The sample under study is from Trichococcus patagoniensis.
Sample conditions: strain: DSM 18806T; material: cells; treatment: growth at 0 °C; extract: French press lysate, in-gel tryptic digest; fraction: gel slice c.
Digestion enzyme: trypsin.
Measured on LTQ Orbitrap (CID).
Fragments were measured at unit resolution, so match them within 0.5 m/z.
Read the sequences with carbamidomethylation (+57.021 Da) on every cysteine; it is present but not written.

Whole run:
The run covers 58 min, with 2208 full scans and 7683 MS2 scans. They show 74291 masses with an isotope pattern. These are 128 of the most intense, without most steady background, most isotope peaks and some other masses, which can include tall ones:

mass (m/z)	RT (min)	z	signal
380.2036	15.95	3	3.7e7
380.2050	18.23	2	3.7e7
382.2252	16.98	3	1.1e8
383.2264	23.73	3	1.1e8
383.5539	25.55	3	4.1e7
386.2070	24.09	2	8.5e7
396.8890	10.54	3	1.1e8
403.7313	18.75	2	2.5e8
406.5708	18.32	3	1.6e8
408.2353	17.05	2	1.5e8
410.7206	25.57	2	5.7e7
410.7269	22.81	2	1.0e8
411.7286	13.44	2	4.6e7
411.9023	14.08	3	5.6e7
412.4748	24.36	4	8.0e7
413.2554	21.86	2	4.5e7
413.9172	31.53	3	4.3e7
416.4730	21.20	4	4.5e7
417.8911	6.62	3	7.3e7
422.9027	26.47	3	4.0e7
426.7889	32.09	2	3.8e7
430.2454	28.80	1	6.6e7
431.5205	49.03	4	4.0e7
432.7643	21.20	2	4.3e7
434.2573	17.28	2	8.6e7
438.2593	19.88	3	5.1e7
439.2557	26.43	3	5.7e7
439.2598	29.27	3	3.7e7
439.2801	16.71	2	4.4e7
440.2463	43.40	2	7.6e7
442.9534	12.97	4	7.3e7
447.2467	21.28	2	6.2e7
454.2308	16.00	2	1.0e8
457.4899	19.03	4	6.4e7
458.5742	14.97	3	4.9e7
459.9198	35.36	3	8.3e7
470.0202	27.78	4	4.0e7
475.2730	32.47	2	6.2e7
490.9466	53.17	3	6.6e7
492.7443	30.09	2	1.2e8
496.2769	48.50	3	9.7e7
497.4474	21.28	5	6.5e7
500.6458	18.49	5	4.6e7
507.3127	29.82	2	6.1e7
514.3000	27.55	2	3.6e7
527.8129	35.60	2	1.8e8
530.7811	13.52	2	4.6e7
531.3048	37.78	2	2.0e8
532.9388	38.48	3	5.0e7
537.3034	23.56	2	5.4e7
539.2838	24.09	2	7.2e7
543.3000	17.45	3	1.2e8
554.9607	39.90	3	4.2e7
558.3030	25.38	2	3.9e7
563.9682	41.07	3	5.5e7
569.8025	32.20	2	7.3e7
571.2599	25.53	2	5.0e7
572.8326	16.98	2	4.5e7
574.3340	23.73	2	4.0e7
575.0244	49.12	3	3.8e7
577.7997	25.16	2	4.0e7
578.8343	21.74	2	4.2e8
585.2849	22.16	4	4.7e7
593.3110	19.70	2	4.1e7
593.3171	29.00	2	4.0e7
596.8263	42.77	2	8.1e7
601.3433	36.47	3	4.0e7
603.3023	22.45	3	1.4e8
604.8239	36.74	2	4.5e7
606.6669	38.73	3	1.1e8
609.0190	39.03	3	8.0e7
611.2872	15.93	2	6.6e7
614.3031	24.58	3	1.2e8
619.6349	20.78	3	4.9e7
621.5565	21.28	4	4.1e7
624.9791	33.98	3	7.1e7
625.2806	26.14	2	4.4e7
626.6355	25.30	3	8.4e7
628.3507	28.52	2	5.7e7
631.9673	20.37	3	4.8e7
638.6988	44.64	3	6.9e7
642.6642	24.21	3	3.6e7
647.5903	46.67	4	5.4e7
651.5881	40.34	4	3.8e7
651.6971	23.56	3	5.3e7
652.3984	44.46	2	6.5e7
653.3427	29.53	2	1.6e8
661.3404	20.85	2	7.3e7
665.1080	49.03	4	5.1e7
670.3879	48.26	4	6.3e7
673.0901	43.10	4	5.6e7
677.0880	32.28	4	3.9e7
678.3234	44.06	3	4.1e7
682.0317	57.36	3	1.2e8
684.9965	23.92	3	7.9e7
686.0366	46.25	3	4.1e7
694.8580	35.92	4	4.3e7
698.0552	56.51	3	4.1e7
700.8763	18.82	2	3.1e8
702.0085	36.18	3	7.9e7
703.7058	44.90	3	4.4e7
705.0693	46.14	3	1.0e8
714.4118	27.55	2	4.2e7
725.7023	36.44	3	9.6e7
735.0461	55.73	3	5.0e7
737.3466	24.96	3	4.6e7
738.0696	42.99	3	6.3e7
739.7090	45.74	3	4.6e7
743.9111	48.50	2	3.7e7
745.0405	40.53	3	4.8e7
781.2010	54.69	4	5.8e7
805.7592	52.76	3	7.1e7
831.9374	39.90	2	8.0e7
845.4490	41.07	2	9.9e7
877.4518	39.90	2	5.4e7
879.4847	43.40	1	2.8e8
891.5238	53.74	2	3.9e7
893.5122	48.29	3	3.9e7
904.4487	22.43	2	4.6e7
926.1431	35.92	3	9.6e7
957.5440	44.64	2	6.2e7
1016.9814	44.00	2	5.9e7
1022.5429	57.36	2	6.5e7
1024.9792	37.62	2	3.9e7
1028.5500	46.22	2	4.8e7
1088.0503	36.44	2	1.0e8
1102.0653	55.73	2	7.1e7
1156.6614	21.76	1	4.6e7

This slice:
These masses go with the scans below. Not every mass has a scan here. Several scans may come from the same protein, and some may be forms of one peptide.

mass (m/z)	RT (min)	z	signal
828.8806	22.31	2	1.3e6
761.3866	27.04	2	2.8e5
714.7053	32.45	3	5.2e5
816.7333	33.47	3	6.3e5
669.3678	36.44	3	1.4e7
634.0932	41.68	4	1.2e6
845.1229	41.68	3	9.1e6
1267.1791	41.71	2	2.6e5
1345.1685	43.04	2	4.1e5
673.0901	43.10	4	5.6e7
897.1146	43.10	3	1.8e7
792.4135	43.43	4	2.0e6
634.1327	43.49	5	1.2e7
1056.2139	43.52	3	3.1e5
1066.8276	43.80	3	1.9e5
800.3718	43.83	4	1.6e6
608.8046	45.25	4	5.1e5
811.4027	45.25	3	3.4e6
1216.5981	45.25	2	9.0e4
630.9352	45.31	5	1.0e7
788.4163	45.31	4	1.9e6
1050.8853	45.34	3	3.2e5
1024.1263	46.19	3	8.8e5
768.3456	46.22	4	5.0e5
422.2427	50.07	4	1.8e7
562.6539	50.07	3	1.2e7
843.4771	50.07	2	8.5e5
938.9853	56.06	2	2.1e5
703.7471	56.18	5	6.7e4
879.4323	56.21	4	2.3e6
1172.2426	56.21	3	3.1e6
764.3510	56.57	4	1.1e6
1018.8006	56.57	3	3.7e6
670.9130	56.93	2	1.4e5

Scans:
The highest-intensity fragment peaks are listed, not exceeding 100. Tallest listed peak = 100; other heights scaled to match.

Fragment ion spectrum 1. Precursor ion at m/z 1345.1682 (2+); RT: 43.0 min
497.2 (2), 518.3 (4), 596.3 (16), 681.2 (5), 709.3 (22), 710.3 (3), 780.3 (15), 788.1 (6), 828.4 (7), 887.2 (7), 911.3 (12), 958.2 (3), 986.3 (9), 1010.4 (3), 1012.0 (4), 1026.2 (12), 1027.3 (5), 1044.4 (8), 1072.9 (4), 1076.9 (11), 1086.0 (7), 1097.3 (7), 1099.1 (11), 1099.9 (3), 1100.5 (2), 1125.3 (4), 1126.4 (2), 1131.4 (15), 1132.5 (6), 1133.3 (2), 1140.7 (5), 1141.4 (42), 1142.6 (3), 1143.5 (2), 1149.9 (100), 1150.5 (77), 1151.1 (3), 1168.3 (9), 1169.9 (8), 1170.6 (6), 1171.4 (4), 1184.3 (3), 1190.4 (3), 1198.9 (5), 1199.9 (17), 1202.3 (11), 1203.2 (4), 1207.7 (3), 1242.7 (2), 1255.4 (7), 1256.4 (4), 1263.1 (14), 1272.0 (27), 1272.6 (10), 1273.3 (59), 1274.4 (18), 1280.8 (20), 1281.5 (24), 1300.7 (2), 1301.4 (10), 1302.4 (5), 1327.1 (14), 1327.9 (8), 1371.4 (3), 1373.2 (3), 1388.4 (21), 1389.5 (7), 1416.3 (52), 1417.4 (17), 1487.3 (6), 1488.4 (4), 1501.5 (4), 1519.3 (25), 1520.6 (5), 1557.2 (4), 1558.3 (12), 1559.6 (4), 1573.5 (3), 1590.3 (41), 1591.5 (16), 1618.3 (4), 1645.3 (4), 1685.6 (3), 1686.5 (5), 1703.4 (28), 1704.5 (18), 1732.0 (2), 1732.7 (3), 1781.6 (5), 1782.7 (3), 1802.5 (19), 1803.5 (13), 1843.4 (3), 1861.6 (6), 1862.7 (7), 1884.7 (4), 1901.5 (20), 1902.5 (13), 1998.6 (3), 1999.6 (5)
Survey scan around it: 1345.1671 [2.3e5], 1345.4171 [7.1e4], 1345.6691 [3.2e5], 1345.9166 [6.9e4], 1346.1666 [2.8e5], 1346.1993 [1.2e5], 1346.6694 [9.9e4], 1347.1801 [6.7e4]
Peak assignments: 681.2 -> y5+; 1044.4 -> y8+ +SEF; 1131.4 -> y9+ +S; 1202.3 -> y10+ +A; 1273.3 -> y11+ +A; 1388.4 -> y12+ +D; 1519.3 -> y13+ +M; 1590.3 -> y14+ +A; 1703.4 -> y15+ +L; 1802.5 -> y16+ +V; 1901.5 -> y17+ +V; 1072.9 -> y19++ +KD; 1149.9 -> y21++ +PG; 1280.8 -> y23++ +YV; 788.1 -> b8+; 887.2 -> b9+ +V; 986.3 -> b10+ +V; 1301.4 -> b13+ +LAM; 1416.3 -> b14+ +D; 1487.3 -> b15+ +A; 1732.7 -> b18+ +ASS; 1861.6 -> b19+ +E; 1026.2 -> y8-H2O+; 1184.3 -> y10-H2O+; 1255.4 -> y11-H2O+; 1371.4 -> y12-NH3+; 1573.5 -> y14-NH3+; 1686.5 -> y15-NH3+; 1884.7 -> y17-NH3+; 1998.6 -> y18-H2O+; 1999.6 -> y18-NH3+; 958.2 -> a10+; 1272.0 -> b24++ or y23-H2O++; 1132.5 -> y9+ 13C; 1203.2 -> y10+ 13C; 1274.4 -> y11+ 13C; 1302.4 -> b13+ 13C; 1389.5 -> y12+ 13C; 1417.4 -> b14+ 13C; 1488.4 -> b15+ 13C; 1591.5 -> y14+ 13C; 1704.5 -> y15+ 13C; 1803.5 -> y16+ 13C; 1862.7 -> b19+ 13C; 1902.5 -> y17+ 13C
Assignment: AGYVPGKDVVLAMDAASSEFYNKEK 99%

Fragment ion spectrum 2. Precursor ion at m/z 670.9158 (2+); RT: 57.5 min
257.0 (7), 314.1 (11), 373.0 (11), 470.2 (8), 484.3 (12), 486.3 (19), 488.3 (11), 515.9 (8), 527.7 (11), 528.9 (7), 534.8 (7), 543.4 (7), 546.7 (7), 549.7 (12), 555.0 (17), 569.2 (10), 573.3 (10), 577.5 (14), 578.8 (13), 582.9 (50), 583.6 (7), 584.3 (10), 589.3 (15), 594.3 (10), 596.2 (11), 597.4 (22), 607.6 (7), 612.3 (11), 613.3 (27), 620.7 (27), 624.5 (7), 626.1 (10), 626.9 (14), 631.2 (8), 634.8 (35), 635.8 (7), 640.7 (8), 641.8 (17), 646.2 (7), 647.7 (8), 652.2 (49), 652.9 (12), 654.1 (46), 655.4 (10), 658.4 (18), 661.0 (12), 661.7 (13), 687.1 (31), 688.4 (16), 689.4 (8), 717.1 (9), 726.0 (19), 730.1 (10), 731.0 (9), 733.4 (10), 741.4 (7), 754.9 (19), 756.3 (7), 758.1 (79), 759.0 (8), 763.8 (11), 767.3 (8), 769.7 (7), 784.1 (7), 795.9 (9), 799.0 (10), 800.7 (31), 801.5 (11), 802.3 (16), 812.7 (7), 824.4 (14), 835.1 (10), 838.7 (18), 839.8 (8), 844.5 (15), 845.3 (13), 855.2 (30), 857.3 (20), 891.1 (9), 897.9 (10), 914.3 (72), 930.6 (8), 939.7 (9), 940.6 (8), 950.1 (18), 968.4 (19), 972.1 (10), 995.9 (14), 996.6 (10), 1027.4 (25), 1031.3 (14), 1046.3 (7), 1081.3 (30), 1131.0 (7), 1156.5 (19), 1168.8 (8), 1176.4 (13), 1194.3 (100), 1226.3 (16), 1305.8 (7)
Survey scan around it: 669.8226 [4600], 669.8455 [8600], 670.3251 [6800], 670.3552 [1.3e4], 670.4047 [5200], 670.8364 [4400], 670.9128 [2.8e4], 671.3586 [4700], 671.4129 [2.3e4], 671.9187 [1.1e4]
Peak assignments: 373.0 -> y3+ +LIK; 486.3 -> y4+ +I; 573.3 -> y5+ +S; 687.1 -> y6+ +N; 758.1 -> y7+ +A; 857.3 -> y8+ +V; 914.3 -> y9+ +G; 1027.4 -> y10+ +L; 1156.5 -> y11+ +E; 578.8 -> y11++; 314.1 -> b3+ +AIE; 582.9 -> b6+ +LGV; 654.1 -> b7+ +A; 855.2 -> b9+ +NS; 968.4 -> b10+ +I; 1081.3 -> b11+ +L; 1194.3 -> b12+ +I; 1176.4 -> b12-H2O+; 661.7 -> precursor-H2O++; 759.0 -> y7+ 13C
Assignment: AIELGVANSILIK 99%

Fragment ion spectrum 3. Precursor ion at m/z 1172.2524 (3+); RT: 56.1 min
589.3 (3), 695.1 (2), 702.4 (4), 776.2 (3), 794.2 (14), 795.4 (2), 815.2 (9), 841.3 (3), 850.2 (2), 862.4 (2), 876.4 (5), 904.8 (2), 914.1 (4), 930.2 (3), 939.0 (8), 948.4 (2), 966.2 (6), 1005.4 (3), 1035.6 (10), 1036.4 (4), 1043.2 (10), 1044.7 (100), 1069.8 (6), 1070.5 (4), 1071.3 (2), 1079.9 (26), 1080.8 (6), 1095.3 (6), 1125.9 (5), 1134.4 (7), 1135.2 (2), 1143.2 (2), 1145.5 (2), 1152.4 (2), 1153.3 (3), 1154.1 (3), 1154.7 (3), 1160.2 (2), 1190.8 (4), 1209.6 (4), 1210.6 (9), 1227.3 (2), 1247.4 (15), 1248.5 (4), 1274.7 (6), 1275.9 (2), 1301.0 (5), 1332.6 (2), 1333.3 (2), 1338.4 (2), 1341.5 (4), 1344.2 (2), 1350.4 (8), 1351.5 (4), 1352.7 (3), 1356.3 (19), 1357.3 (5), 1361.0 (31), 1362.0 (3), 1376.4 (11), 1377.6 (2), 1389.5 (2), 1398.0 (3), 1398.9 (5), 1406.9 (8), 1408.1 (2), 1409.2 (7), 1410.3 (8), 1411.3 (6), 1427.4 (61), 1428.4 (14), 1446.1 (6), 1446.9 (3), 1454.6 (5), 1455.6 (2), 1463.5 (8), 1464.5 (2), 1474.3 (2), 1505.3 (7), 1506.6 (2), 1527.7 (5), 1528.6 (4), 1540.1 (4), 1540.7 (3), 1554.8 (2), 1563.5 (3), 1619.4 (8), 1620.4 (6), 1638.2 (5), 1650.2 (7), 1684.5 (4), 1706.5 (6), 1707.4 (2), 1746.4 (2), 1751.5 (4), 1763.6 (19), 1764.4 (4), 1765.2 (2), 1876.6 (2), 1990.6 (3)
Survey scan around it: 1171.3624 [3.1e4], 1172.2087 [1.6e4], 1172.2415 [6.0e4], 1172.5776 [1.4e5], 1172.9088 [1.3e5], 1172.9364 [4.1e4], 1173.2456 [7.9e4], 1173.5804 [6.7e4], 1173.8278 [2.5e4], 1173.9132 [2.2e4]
Peak assignments: 815.2 -> y7+; 1043.2 -> y9+ +EV; 1247.4 -> y11+ +GF; 1376.4 -> y12+ +E; 1706.5 -> y15+ +SNE; 1763.6 -> y16+ +G; 1876.6 -> y17+ +L; 1990.6 -> y18+ +N; 1044.7 -> y19++ +P; 1079.9 -> y20++ +A; 1153.3 -> y21++ +F; 1210.6 -> y23++ +GG; 1332.6 -> y25++ +DE; 1361.0 -> y26++ +G; 1446.1 -> y28++ +AV; 1540.1 -> y30++ +ST; 1650.2 -> y32++ +GY; 695.1 -> b7+; 794.2 -> b8+ +V; 966.2 -> b10+ +GD; 1095.3 -> b11+ +E; 1152.4 -> b12+ +G; 1356.3 -> b14+ +GF; 1427.4 -> b15+ +A; 1751.5 -> b18+ +PNL; 1069.8 -> b22++; 1350.4 -> b27++; 1406.9 -> b28++ +I; 1463.5 -> b29++ +I; 1563.5 -> b31++ +EA; 1684.5 -> b33++ +IE; 776.2 -> b8-H2O+; 939.0 -> y17++ or b20-H2O++; 1035.6 -> y19-NH3++ or y19-H2O++; 1248.5 -> y11+ 13C; 1357.3 -> b14+ 13C; 1428.4 -> b15+ 13C; 1707.4 -> y15+ 13C; 1764.4 -> y16+ 13C
Assignment: SKGYSTAVGDEGGFAPNLGSNEEGFEVIIEAIEK 90%

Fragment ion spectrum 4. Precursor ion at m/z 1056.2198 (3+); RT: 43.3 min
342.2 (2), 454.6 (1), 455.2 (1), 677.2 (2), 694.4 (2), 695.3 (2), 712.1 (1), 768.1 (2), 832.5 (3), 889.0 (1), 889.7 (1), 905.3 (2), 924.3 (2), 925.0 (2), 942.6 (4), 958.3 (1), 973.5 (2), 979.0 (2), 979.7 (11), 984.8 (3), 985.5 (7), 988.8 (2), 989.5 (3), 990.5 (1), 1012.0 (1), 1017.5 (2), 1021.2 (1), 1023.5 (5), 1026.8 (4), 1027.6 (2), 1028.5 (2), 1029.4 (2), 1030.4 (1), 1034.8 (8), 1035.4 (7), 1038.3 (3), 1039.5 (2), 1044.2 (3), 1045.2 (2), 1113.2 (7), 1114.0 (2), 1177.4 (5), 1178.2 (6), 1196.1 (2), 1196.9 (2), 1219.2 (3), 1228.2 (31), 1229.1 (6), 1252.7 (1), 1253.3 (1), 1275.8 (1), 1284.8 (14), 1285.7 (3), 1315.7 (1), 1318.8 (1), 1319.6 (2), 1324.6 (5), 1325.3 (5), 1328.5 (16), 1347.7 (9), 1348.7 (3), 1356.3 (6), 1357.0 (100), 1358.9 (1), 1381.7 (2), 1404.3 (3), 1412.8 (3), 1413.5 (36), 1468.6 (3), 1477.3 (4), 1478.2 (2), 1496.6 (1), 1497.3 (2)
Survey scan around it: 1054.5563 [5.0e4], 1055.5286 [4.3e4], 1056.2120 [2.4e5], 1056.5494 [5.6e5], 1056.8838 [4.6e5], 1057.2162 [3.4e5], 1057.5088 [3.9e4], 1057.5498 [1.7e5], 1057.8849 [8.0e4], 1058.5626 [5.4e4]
Peak assignments: 989.5 -> y9+; 768.1 -> y14++; 832.5 -> y15++ +E; 1113.2 -> y20++; 1228.2 -> y22++ +TE; 1284.8 -> y23++ +L; 1328.5 -> y24++ +S; 1357.0 -> y25++ +G; 1413.5 -> y26++ +I; 1477.3 -> y27++ +Q; 1219.2 -> y22-H2O++; 1347.7 -> y25-H2O++; 1404.3 -> y26-H2O++; 979.7 -> y27-NH3+++ or y27-H2O+++; 990.5 -> y9+ 13C
Assignment: VNQIGSLTETFEAIEM[Oxidation]AKKAGYTAVVSHR 99%

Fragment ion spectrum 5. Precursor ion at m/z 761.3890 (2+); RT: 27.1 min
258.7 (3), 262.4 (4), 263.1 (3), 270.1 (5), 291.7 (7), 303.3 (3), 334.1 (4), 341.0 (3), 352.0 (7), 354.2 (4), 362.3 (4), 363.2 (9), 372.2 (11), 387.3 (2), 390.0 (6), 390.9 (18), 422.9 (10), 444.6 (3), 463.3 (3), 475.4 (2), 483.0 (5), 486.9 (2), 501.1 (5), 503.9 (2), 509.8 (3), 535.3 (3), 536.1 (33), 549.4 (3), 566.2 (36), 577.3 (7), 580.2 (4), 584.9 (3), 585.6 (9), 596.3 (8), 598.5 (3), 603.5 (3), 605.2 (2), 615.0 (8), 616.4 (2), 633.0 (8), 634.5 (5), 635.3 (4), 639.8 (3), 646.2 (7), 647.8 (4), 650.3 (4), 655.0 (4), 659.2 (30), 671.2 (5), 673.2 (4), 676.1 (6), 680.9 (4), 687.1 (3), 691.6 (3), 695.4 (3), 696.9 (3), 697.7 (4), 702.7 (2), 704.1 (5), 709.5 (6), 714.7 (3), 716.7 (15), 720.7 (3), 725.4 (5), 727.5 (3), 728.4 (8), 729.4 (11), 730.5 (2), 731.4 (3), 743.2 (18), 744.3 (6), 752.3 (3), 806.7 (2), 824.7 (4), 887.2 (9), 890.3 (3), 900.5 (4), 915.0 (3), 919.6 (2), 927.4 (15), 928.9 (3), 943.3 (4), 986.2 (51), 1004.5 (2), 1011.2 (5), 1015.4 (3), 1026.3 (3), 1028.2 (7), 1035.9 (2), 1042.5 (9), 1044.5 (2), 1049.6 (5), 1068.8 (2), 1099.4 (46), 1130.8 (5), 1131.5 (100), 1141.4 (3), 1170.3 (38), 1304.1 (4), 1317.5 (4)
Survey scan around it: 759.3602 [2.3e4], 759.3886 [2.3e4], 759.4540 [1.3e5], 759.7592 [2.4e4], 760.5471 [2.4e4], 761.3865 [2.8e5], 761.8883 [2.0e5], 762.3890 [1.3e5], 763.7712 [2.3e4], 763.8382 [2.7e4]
Compared with scan 1, this peptide measures about 1167.56 Da lighter. Shared peaks include that scan's b9+ and b10+. Shifted by that mass, divided by the ion's charge: that scan's y13+ to 352.0 (y3+ here), y14+ to 422.9 (y4+ here), y15+ to 536.1 (y5+ here), y21++ to 566.2 (y11++ here).
Peak assignments: 352.0 -> y3+ +M[Oxidation]DA; 422.9 -> y4+ +A; 536.1 -> y5+ +L; 1131.5 -> y11+; 566.2 -> y11++; 390.9 -> b4+; 673.2 -> b7+ +PGK; 887.2 -> b9+ +DV; 986.2 -> b10+ +V; 1099.4 -> b11+ +L; 1170.3 -> b12+ +A; 585.6 -> b12++; 1317.5 -> b13+ +M[Oxidation]; 659.2 -> b13++; 716.7 -> b14++ or y14-H2O++
Assignment: AGYVPGKDVVLAM[Oxidation]DA 99%

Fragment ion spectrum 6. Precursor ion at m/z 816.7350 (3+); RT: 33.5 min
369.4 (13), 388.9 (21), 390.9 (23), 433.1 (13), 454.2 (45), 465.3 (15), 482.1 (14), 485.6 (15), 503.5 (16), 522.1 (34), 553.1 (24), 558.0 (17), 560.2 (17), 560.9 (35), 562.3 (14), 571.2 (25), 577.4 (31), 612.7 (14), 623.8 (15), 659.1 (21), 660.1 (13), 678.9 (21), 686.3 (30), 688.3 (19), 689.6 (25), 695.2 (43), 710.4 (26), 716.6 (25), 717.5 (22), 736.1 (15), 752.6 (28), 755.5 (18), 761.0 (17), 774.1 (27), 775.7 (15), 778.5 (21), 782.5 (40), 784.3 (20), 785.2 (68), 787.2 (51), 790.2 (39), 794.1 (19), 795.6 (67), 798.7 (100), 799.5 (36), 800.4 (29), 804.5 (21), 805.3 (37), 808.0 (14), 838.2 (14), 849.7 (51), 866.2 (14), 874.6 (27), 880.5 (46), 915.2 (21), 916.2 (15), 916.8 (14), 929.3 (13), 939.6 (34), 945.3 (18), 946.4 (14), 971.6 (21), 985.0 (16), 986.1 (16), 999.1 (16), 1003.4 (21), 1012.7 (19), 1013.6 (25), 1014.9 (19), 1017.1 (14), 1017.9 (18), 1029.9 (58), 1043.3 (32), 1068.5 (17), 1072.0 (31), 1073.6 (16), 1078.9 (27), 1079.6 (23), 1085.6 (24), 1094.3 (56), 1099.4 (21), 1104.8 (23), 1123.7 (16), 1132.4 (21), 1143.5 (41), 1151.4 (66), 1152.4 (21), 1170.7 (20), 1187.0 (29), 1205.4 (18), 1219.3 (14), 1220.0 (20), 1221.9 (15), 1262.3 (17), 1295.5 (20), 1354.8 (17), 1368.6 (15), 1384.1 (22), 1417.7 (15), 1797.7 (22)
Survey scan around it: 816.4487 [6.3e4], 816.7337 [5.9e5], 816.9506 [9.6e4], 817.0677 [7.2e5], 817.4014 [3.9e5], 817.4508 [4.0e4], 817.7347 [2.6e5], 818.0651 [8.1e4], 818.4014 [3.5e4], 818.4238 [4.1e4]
Compared with scan 5, the neutral mass is about 926.42 Da heavier. The peaks in common include scan 5's b11+ and b12+. Shifted by that mass, divided by the ion's charge: that scan's y11++ to 1029.9 (y19++ here).
Peak assignments: 571.2 -> y4+; 787.2 -> y6+ +SE; 874.6 -> y7+ +S; 945.3 -> y8+ +A; 1029.9 -> y19++; 1078.9 -> y20++ +V; 1099.4 -> b11+; 1170.7 -> b12+ +A; 752.6 -> b15++ +M[Oxidation]DA; 939.6 -> b19++; 1094.3 -> b21++ +FY; 1151.4 -> b22++ +N; 1085.6 -> b21-H2O++; 946.4 -> y8+ 13C
Assignment: AGYVPGKDVVLAM[Oxidation]DAASSEFYNK 95%

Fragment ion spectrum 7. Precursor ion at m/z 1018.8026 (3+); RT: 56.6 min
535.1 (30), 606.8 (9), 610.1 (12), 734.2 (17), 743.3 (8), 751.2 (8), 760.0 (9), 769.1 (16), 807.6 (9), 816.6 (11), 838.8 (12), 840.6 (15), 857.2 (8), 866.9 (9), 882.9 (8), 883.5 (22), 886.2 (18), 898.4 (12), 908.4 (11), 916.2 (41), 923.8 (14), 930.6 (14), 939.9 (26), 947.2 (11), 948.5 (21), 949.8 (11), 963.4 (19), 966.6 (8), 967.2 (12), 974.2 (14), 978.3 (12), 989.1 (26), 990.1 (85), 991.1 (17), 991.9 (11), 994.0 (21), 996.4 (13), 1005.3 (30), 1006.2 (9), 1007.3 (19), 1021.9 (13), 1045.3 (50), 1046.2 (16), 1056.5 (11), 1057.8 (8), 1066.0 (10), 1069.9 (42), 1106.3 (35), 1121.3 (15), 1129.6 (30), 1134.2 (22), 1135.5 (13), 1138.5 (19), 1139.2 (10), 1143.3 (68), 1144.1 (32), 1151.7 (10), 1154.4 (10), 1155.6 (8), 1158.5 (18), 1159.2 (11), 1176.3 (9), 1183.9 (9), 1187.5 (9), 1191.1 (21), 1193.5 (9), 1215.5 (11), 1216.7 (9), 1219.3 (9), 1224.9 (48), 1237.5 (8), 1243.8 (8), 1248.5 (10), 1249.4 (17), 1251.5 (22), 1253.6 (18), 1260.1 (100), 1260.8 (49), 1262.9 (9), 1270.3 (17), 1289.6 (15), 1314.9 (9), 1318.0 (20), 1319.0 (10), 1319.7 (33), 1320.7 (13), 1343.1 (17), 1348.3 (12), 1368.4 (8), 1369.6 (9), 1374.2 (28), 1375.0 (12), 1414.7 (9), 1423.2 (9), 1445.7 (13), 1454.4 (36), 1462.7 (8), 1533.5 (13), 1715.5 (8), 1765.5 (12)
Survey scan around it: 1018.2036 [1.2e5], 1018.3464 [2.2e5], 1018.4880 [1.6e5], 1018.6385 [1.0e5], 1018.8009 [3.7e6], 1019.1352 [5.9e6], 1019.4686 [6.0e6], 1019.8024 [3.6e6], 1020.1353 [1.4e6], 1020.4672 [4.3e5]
Peak assignments: 535.1 -> y4+; 769.1 -> y6+ +YA; 916.2 -> y7+ +F; 1045.3 -> y8+ +E; 1158.5 -> y9+ +I; 1289.6 -> y10+ +M; 1533.5 -> y12+ +DE; 816.6 -> y13++ +V; 734.2 -> b7+; 1007.3 -> b10+ +SGE; 1193.5 -> b12+ +GE; 1765.5 -> b17+; 883.5 -> b17++; 1005.3 -> b19++ +MI; 1069.9 -> b20++ +E; 1143.3 -> b21++ +F; 1224.9 -> b22++ +Y; 1260.1 -> b23++ +A; 1318.0 -> b24++ +D; 1454.4 -> b26++ +LC; 751.2 -> y6-H2O+; 996.4 -> b19-H2O++ or y16++
Assignment: GVYDLADSGEGEKTVDEMIEFYADLCK 99%

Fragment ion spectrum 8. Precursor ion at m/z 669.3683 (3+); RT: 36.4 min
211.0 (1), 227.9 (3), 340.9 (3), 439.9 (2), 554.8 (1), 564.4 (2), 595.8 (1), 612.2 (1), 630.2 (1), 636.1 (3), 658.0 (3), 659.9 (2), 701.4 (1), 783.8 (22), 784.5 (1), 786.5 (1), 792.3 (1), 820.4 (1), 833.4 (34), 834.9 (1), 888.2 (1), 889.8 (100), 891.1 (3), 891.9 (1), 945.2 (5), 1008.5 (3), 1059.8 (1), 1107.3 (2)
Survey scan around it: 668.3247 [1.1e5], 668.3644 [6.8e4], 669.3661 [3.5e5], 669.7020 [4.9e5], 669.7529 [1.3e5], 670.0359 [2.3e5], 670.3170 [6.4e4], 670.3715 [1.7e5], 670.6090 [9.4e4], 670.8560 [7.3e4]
Peak assignments: 783.8 -> y14++; 833.4 -> y15++ +V; 889.8 -> y16++ +I; 636.1 -> y17+++ +Q; 227.9 -> b2+ +VQ; 340.9 -> b3+ +I
Assignment: VQIVGDDLFVTNTEKLSK 60%

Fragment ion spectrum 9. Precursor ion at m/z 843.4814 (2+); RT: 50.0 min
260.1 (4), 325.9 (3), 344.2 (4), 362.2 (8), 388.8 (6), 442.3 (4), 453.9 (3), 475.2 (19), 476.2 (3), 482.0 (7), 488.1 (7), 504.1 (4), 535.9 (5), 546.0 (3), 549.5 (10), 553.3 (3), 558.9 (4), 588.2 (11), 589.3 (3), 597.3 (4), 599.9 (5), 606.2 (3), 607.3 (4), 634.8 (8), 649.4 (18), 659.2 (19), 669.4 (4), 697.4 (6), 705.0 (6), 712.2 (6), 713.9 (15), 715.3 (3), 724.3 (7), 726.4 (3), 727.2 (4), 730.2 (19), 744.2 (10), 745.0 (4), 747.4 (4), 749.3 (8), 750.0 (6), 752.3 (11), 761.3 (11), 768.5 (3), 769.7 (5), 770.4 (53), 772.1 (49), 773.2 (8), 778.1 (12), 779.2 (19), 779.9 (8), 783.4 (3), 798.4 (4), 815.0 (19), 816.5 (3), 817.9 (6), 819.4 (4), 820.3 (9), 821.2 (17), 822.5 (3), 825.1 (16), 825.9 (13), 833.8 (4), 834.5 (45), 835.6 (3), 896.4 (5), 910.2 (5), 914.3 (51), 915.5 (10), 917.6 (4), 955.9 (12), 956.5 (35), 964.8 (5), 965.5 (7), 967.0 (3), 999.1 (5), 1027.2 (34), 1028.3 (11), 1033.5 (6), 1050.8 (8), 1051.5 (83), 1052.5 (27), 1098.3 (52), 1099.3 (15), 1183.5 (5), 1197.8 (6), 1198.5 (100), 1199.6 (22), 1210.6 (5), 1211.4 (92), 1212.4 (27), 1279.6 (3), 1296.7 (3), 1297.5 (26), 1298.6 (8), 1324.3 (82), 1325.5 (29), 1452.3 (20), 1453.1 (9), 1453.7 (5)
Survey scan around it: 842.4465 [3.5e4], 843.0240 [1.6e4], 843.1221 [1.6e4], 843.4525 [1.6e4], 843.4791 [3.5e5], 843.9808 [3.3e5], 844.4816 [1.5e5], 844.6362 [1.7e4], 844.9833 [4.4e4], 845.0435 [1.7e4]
Peak assignments: 362.2 -> y3+ +KSK; 475.2 -> y4+ +L; 588.2 -> y5+ +I; 659.2 -> y6+ +A; 730.2 -> y7+ +A; 914.3 -> y9+ +AL; 1051.5 -> y10+ +H; 1198.5 -> y11+ +F; 1297.5 -> y12+ +V; 649.4 -> y12++; 713.9 -> y13++ +E; 749.3 -> y14++ +A; 778.1 -> y15++ +G; 388.8 -> b4+; 488.1 -> b5+ +V; 772.1 -> b7+ +FH; 1027.2 -> b10+ +ALA; 1098.3 -> b11+ +A; 1211.4 -> b12+ +I; 770.4 -> b15++ +LKS; 712.2 -> y7-H2O+; 896.4 -> y9-H2O+; 1033.5 -> y10-H2O+; 1279.6 -> y12-H2O+; 825.1 -> b8-H2O+; 744.2 -> a7+; 834.5 -> precursor-H2O++; 476.2 -> y4+ 13C; 589.3 -> y5+ 13C; 773.2 -> b7+ 13C; 1028.3 -> b10+ 13C; 1052.5 -> y10+ 13C; 1099.3 -> b11+ 13C; 1199.6 -> y11+ 13C; 1212.4 -> b12+ 13C; 1298.6 -> y12+ 13C
Assignment: MGAEVFHALAAILKSK 99%

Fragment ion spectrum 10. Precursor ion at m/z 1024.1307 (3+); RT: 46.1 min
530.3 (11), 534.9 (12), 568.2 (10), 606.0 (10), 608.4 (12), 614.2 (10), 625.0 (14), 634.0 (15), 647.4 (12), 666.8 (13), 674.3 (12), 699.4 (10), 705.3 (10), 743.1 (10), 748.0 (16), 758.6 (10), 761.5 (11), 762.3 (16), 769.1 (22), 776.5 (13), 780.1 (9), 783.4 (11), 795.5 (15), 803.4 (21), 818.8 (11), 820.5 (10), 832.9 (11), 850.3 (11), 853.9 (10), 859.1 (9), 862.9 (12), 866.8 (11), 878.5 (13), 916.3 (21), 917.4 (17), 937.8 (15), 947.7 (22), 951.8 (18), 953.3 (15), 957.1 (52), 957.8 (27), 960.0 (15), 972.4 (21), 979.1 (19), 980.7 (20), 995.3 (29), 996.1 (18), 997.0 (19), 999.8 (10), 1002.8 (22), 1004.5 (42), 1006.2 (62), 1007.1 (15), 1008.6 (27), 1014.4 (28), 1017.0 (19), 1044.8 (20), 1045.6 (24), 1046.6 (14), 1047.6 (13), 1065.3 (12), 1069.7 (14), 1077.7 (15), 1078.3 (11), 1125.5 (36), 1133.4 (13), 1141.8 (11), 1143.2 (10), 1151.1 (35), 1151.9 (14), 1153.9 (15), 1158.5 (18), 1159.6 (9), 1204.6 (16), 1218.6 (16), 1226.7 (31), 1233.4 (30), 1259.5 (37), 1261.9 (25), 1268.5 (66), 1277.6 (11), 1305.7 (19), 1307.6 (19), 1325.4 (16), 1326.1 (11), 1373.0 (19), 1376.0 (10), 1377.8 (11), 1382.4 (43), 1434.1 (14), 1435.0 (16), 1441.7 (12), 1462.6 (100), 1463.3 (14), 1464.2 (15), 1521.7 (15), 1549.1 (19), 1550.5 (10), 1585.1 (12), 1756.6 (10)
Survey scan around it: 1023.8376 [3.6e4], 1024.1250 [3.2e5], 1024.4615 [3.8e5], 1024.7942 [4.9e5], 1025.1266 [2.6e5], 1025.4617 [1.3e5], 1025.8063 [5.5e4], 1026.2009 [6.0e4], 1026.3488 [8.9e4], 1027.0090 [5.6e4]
Relative to scan 7, the neutral mass is about 15.98 Da heavier. Shared peaks include scan 7's y7+, y8+ and y9+. Shifted by that mass, divided by the ion's charge: scan 7's b23++ to 1268.5, b24++ to 1326.1, b26++ to 1462.6, y10+ to 1305.7.
Peak assignments: 606.0 -> y5+; 916.3 -> y7+ +FY; 1045.6 -> y8+ +E; 1158.5 -> y9+ +I; 1305.7 -> y10+ +M[Oxidation]; 1125.5 -> y19++; 1226.7 -> y21++ +DS; 1261.9 -> y22++ +A; 1376.0 -> y24++ +DL; 1521.7 -> b15+; 761.5 -> b15++; 818.8 -> b16++ +D; 957.1 -> b18++ +EM[Oxidation]; 1268.5 -> b23++; 1326.1 -> b24++ +D; 1382.4 -> b25++ +L; 1462.6 -> b26++ +C; 530.3 -> b5-H2O+; 803.4 -> b8-H2O+; 1259.5 -> b23-H2O++; 1004.5 -> y16++ or b19-H2O++; 1046.6 -> y8+ 13C; 1159.6 -> y9+ 13C
Assignment: GVYDLADSGEGEKTVDEM[Oxidation]IEFYADLCK 99%

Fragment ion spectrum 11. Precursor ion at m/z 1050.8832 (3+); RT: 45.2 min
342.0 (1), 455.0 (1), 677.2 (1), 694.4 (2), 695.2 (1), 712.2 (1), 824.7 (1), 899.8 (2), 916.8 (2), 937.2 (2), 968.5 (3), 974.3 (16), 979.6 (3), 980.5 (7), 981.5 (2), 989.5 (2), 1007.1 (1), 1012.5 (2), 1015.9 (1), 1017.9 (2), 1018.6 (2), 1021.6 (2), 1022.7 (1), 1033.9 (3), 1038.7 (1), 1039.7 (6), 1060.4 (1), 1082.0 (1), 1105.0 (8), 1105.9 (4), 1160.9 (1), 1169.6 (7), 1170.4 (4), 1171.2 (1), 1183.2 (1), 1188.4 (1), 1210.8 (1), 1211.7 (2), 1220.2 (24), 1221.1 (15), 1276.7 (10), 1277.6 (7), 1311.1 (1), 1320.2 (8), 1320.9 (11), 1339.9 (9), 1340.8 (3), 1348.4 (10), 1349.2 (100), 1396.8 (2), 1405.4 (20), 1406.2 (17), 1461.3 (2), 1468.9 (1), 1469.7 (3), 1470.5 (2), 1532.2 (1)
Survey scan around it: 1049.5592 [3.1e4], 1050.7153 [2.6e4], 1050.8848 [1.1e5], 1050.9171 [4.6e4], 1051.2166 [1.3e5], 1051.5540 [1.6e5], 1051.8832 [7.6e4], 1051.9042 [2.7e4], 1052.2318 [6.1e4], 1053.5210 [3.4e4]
Relative to scan 4, the neutral mass is about 16.01 Da lighter. Moved by the same mass, divided by the ion's charge: scan 4's y20++ to 1105.0, y22++ to 1220.2, y23++ to 1276.7, y24++ to 1320.2, y26++ to 1405.4.
Peak assignments: 1105.0 -> y20++; 1169.6 -> y21++ +E; 1220.2 -> y22++ +T; 1276.7 -> y23++ +L; 1320.2 -> y24++ +S; 1348.4 -> y25++ +G; 1405.4 -> y26++ +I; 1469.7 -> y27++ +Q; 1339.9 -> y25-H2O++; 974.3 -> y27-NH3+++ or y27-H2O+++
Assignment: VNQIGSLTETFEAIEMAKKAGYTAVVSHR 99%

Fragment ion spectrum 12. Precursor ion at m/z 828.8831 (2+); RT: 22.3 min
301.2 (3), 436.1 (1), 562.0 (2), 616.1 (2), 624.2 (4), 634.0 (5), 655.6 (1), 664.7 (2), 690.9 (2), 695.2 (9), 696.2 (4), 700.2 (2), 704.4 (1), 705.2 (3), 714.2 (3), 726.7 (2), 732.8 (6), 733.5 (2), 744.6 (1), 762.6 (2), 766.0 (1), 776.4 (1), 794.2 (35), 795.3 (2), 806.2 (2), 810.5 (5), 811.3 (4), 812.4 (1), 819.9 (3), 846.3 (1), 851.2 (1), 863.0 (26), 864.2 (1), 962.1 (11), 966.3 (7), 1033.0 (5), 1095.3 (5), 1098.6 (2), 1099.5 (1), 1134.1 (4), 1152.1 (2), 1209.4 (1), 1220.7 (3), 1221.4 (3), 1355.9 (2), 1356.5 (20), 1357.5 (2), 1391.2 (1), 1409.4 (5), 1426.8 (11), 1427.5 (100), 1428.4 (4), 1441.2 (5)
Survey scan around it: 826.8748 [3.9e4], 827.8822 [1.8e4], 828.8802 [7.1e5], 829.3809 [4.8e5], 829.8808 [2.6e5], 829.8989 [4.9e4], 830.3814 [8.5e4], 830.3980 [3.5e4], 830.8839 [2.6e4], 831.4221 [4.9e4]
Relative to scan 3, this peptide measures about 1857.98 Da lighter. Shared peaks include that scan's b7+, b8+, b10+, b11+, b14+ and b15+.
Peak assignments: 301.2 -> y3+ +APN; 863.0 -> y9+; 962.1 -> y10+ +V; 1221.4 -> y13+ +STA; 624.2 -> b6+; 695.2 -> b7+ +A; 794.2 -> b8+ +V; 966.3 -> b10+ +GD; 1095.3 -> b11+ +E; 1209.4 -> b13+ +GG; 1356.5 -> b14+ +F; 1427.5 -> b15+ +A; 714.2 -> b15++; 1409.4 -> b15-H2O+; 819.9 -> precursor-H2O++; 696.2 -> b7+ 13C; 795.3 -> b8+ 13C; 864.2 -> y9+ 13C; 1357.5 -> b14+ 13C; 1428.4 -> b15+ 13C
Assignment: SKGYSTAVGDEGGFAPN 99%

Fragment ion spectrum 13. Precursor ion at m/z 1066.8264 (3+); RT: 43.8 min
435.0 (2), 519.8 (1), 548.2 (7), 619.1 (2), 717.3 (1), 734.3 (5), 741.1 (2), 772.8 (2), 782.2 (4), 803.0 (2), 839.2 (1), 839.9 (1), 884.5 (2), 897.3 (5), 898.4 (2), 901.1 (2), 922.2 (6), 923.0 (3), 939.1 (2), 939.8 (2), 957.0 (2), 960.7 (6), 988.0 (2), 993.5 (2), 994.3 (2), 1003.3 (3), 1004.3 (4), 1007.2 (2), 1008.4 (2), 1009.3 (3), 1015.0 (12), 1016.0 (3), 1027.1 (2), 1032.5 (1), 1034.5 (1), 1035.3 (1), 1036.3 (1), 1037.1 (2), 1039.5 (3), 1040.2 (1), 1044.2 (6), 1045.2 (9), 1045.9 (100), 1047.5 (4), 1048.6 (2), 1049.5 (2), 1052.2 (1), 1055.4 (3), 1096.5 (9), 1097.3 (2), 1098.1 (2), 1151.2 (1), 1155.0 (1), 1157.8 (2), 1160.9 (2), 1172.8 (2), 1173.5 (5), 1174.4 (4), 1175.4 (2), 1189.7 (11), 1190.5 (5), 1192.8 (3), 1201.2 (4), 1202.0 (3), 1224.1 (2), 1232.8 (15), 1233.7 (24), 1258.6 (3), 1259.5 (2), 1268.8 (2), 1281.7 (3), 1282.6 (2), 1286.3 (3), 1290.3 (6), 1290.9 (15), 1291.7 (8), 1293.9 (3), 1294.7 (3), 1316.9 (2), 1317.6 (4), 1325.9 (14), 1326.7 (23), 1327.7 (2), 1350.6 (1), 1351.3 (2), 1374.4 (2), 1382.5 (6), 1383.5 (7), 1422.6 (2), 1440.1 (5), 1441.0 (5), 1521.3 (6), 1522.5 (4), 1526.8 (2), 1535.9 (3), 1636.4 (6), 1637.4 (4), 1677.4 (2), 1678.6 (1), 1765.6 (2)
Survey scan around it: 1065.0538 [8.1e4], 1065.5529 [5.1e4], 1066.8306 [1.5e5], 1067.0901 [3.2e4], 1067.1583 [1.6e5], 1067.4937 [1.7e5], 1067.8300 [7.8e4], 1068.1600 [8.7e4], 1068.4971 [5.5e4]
Compared with scan 10, this peptide measures about 128.09 Da heavier. Moved by the same mass, divided by the ion's charge: scan 10's y7+ to 1044.2 (y8+ here), y8+ to 1173.5 (y9+ here), y19++ to 1189.7 (y20++ here), y21++ to 1290.9 (y22++ here), y24++ to 1440.1 (y25++ here).
Peak assignments: 897.3 -> y7+; 1044.2 -> y8+ +F; 1173.5 -> y9+ +E; 1003.3 -> y16++; 1096.5 -> y18++ +GE; 1189.7 -> y20++ +GE; 1290.9 -> y22++ +DS; 1440.1 -> y25++ +DLA; 1015.0 -> y26+++ +Y; 1232.8 -> y21++ or b22++; 1325.9 -> b24++ or y23++; 898.4 -> y7+ 13C; 1174.4 -> y9+ 13C
Assignment: GVYDLADSGEGEKTVDEM[Oxidation]IEFYADLCKK 99%

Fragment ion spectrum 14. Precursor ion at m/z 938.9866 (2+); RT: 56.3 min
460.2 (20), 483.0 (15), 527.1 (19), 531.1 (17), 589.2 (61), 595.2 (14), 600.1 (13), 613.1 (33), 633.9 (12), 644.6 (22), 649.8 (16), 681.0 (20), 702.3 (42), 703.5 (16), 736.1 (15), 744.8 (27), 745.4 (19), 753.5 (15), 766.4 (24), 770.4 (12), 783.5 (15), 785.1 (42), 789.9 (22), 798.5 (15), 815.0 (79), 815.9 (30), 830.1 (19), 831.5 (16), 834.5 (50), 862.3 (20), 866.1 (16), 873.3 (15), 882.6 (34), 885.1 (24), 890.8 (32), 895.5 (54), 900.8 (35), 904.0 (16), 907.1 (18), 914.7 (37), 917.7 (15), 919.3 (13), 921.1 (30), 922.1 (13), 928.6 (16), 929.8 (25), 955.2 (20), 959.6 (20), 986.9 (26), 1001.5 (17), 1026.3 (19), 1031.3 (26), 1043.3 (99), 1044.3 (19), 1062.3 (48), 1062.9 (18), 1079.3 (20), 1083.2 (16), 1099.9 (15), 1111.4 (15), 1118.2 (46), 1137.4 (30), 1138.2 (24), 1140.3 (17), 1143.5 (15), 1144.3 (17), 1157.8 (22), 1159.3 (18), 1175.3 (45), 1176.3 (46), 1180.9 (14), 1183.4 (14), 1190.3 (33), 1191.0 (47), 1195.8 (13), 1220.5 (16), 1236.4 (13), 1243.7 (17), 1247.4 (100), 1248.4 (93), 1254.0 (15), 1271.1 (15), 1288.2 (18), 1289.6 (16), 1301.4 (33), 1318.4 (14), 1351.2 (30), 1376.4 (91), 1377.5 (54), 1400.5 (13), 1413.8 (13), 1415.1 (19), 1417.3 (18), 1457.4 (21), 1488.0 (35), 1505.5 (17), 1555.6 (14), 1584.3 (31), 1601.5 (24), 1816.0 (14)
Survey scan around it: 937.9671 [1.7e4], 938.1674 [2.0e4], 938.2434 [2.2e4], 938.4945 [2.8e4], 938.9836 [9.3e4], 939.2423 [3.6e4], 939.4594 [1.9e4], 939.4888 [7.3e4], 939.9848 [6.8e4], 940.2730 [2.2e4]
Relative to scan 3, this peptide measures about 1637.78 Da lighter. Shared peaks include that scan's y7+, y9+, y11+ and y12+.
Peak assignments: 460.2 -> y4+; 589.2 -> y5+ +E; 702.3 -> y6+ +I; 815.0 -> y7+ +I; 1043.3 -> y9+ +EV; 1190.3 -> y10+ +F; 1247.4 -> y11+ +G; 1376.4 -> y12+ +E; 1505.5 -> y13+ +E; 882.6 -> y16++ +GSN; 1062.3 -> b10+; 1175.3 -> b11+ +I; 1417.3 -> b13+ +IE; 1601.5 -> b15+ +AI; 1026.3 -> y9-NH3+; 483.0 -> b5-H2O+; 613.1 -> b6-NH3+; 1400.5 -> b13-NH3+; 929.8 -> precursor-H2O++; 703.5 -> y6+ 13C; 815.9 -> y7+ 13C; 1248.4 -> y11+ 13C; 1377.5 -> y12+ 13C
Assignment: LGSNEEGFEVIIEAIEK 99%

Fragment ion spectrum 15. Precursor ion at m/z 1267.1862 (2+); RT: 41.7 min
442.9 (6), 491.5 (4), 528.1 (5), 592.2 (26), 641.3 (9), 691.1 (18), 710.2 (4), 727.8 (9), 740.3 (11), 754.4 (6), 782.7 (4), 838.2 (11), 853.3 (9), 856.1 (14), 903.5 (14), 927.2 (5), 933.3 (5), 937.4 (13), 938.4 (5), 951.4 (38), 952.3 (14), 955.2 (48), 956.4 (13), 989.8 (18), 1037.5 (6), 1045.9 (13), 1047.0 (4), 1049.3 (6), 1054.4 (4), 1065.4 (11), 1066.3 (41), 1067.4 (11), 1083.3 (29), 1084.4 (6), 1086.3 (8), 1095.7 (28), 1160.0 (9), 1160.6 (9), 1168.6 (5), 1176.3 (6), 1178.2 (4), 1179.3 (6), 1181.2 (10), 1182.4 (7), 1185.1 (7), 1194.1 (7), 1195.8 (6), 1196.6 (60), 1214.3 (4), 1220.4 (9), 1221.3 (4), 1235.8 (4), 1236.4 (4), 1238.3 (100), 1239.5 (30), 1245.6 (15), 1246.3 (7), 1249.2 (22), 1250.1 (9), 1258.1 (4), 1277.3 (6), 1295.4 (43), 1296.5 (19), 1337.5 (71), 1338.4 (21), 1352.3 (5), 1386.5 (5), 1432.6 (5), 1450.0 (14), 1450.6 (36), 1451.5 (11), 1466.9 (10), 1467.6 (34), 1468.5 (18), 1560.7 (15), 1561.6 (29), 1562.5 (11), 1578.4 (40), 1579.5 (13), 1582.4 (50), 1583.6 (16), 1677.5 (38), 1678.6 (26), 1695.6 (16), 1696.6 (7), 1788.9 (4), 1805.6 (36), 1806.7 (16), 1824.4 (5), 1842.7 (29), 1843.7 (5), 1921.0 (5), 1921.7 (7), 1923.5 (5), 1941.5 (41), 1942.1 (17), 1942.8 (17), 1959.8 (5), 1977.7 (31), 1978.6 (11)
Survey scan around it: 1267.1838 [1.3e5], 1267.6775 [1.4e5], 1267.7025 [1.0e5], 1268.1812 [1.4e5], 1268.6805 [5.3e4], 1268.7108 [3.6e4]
Peak assignments: 592.2 -> y5+; 691.1 -> y6+ +V; 951.4 -> y8+ +LF; 1066.3 -> y9+ +D; 1181.2 -> y10+ +D; 1238.3 -> y11+ +G; 1337.5 -> y12+ +V; 1450.6 -> y13+ +I; 1578.4 -> y14+ +Q; 1677.5 -> y15+ +V; 1805.6 -> y16+ +K; 903.5 -> y16++; 1977.7 -> y18+ +GD; 1045.9 -> y19++ +L; 1095.7 -> y20++ +V; 1160.0 -> y21++ +E; 442.9 -> b4+; 856.1 -> b8+; 955.2 -> b9+ +V; 1083.3 -> b10+ +Q; 1196.6 -> b11+ +I; 1295.4 -> b12+ +V; 1352.3 -> b13+ +G; 1467.6 -> b14+ +D; 1582.4 -> b15+ +D; 1695.6 -> b16+ +L; 1842.7 -> b17+ +F; 933.3 -> y8-H2O+; 1049.3 -> y9-NH3+; 1220.4 -> y11-H2O+; 1432.6 -> y13-H2O+; 1561.6 -> y14-NH3+; 1959.8 -> y18-H2O+; 710.2 -> b7-H2O+; 937.4 -> b9-H2O+; 1065.4 -> b10-H2O+; 1179.3 -> b11-NH3+; 528.1 -> a5+; 927.2 -> a9+; 838.2 -> y7+ or b8-H2O+; 1258.1 -> precursor-H2O++; 952.3 -> y8+ 13C; 1067.4 -> y9+ 13C; 1084.4 -> b10+ 13C; 1182.4 -> y10+ 13C; 1296.5 -> b12+ 13C; 1338.4 -> y12+ 13C; 1451.5 -> y13+ 13C; 1468.5 -> b14+ 13C; 1562.5 -> y14-NH3+ 13C; 1579.5 -> y14+ 13C; 1583.6 -> b15+ 13C; 1696.6 -> b16+ 13C; 1806.7 -> y16+ 13C; 1843.7 -> b17+ 13C; 1978.6 -> y18+ 13C
Assignment: LTEVLGDKVQIVGDDLFVTNTEK 99%

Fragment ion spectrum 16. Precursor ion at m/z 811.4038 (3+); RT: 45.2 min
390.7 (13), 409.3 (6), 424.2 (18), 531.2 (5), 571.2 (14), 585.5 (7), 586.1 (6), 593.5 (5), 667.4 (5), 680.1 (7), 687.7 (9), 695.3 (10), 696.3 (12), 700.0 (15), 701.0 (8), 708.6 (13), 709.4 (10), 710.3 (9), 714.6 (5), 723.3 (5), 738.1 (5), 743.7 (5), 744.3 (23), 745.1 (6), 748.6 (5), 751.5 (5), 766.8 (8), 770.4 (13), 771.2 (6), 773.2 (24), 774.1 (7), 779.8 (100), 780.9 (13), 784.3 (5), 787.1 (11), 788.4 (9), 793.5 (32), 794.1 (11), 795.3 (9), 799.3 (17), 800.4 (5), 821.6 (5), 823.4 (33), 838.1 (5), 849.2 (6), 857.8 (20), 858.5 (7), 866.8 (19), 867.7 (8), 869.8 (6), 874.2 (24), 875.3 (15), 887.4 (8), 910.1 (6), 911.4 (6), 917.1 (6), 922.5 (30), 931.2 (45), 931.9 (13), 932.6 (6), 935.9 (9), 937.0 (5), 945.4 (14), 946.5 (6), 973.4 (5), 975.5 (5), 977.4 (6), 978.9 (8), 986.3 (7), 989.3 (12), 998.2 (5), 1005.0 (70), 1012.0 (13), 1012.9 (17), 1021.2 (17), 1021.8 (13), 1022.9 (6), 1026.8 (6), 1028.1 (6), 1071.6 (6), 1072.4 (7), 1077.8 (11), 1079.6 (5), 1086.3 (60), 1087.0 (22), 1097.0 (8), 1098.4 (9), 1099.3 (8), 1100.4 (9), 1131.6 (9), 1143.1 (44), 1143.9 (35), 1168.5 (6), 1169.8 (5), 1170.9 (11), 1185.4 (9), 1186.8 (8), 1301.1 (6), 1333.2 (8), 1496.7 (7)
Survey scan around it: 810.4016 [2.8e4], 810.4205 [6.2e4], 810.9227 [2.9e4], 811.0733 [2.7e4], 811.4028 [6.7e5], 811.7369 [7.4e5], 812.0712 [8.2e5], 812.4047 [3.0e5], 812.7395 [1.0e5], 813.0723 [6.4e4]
Against scan 6, this peptide measures about 15.99 Da lighter. The peaks in common include that scan's y4+, y7+ and y8+. Moved by the same mass, divided by the ion's charge: scan 6's b15++ to 744.3, b19++ to 931.2, b21++ to 1086.3, b22++ to 1143.1, y19++ to 1021.8.
Peak assignments: 424.2 -> y3+ +YNK; 571.2 -> y4+ +F; 874.2 -> y7+ +SSE; 945.4 -> y8+ +A; 667.4 -> y12++; 773.2 -> y14++ +VL; 1021.8 -> y19++; 788.4 -> b8+; 887.4 -> b9+ +V; 986.3 -> b10+ +V; 744.3 -> b15++; 779.8 -> b16++ +A; 823.4 -> b17++ +S; 866.8 -> b18++ +S; 931.2 -> b19++ +E; 1005.0 -> b20++ +F; 1086.3 -> b21++ +Y; 1143.1 -> b22++ +N; 700.0 -> b14-H2O++; 922.5 -> b19-H2O++; 875.3 -> y7+ 13C; 946.5 -> y8+ 13C
Assignment: AGYVPGKDVVLAMDAASSEFYNK 99%

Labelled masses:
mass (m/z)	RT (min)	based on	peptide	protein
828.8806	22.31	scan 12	SKGYSTAVGDEGGFAPN	eno
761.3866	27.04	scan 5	AGYVPGKDVVLAM[Oxidation]DA	eno
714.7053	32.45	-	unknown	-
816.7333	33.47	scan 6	AGYVPGKDVVLAM[Oxidation]DAASSEFYNK	eno
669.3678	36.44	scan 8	VQIVGDDLFVTNTEKLSK (uncertain)	eno, if the peptide is right
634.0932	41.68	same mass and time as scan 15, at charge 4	LTEVLGDKVQIVGDDLFVTNTEK	eno
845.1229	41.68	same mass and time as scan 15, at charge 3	LTEVLGDKVQIVGDDLFVTNTEK	eno
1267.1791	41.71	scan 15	LTEVLGDKVQIVGDDLFVTNTEK	eno
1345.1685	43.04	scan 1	AGYVPGKDVVLAMDAASSEFYNKEK	eno
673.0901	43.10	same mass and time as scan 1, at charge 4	AGYVPGKDVVLAMDAASSEFYNKEK	eno
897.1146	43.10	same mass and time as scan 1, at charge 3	AGYVPGKDVVLAMDAASSEFYNKEK	eno
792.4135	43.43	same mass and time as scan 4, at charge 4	VNQIGSLTETFEAIEM[Oxidation]AKKAGYTAVVSHR	eno
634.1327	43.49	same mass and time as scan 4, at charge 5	VNQIGSLTETFEAIEM[Oxidation]AKKAGYTAVVSHR	eno
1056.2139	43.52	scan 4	VNQIGSLTETFEAIEM[Oxidation]AKKAGYTAVVSHR	eno
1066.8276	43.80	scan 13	GVYDLADSGEGEKTVDEM[Oxidation]IEFYADLCKK	eno
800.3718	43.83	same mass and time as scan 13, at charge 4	GVYDLADSGEGEKTVDEM[Oxidation]IEFYADLCKK	eno
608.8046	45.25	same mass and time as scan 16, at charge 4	AGYVPGKDVVLAMDAASSEFYNK	eno
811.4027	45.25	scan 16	AGYVPGKDVVLAMDAASSEFYNK	eno
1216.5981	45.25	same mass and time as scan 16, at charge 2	AGYVPGKDVVLAMDAASSEFYNK	eno
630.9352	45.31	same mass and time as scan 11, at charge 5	VNQIGSLTETFEAIEMAKKAGYTAVVSHR	eno
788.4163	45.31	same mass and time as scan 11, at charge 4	VNQIGSLTETFEAIEMAKKAGYTAVVSHR	eno
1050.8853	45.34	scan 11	VNQIGSLTETFEAIEMAKKAGYTAVVSHR	eno
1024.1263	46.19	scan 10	GVYDLADSGEGEKTVDEM[Oxidation]IEFYADLCK	eno
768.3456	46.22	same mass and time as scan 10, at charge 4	GVYDLADSGEGEKTVDEM[Oxidation]IEFYADLCK	eno
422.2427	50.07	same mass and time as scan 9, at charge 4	MGAEVFHALAAILKSK	eno
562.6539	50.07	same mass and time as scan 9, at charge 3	MGAEVFHALAAILKSK	eno
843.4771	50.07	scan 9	MGAEVFHALAAILKSK	eno
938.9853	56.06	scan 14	LGSNEEGFEVIIEAIEK	eno
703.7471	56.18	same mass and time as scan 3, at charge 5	SKGYSTAVGDEGGFAPNLGSNEEGFEVIIEAIEK	eno
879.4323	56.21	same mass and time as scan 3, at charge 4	SKGYSTAVGDEGGFAPNLGSNEEGFEVIIEAIEK	eno
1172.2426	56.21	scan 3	SKGYSTAVGDEGGFAPNLGSNEEGFEVIIEAIEK	eno
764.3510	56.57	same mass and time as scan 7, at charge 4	GVYDLADSGEGEKTVDEMIEFYADLCK	eno
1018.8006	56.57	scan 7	GVYDLADSGEGEKTVDEMIEFYADLCK	eno
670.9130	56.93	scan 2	AIELGVANSILIK	eno

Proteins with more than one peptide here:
- Scans 1, 2, 3, 4, 5, 6, 7, 9, 10, 11, 12, 13, 14, 15 and 16: 12 peptides of Enolase (eno, A0A2T5IN80). These scans cover residues 181-281, 302-324 and 328-369 of its 432 residues. Scan 8 may belong here too.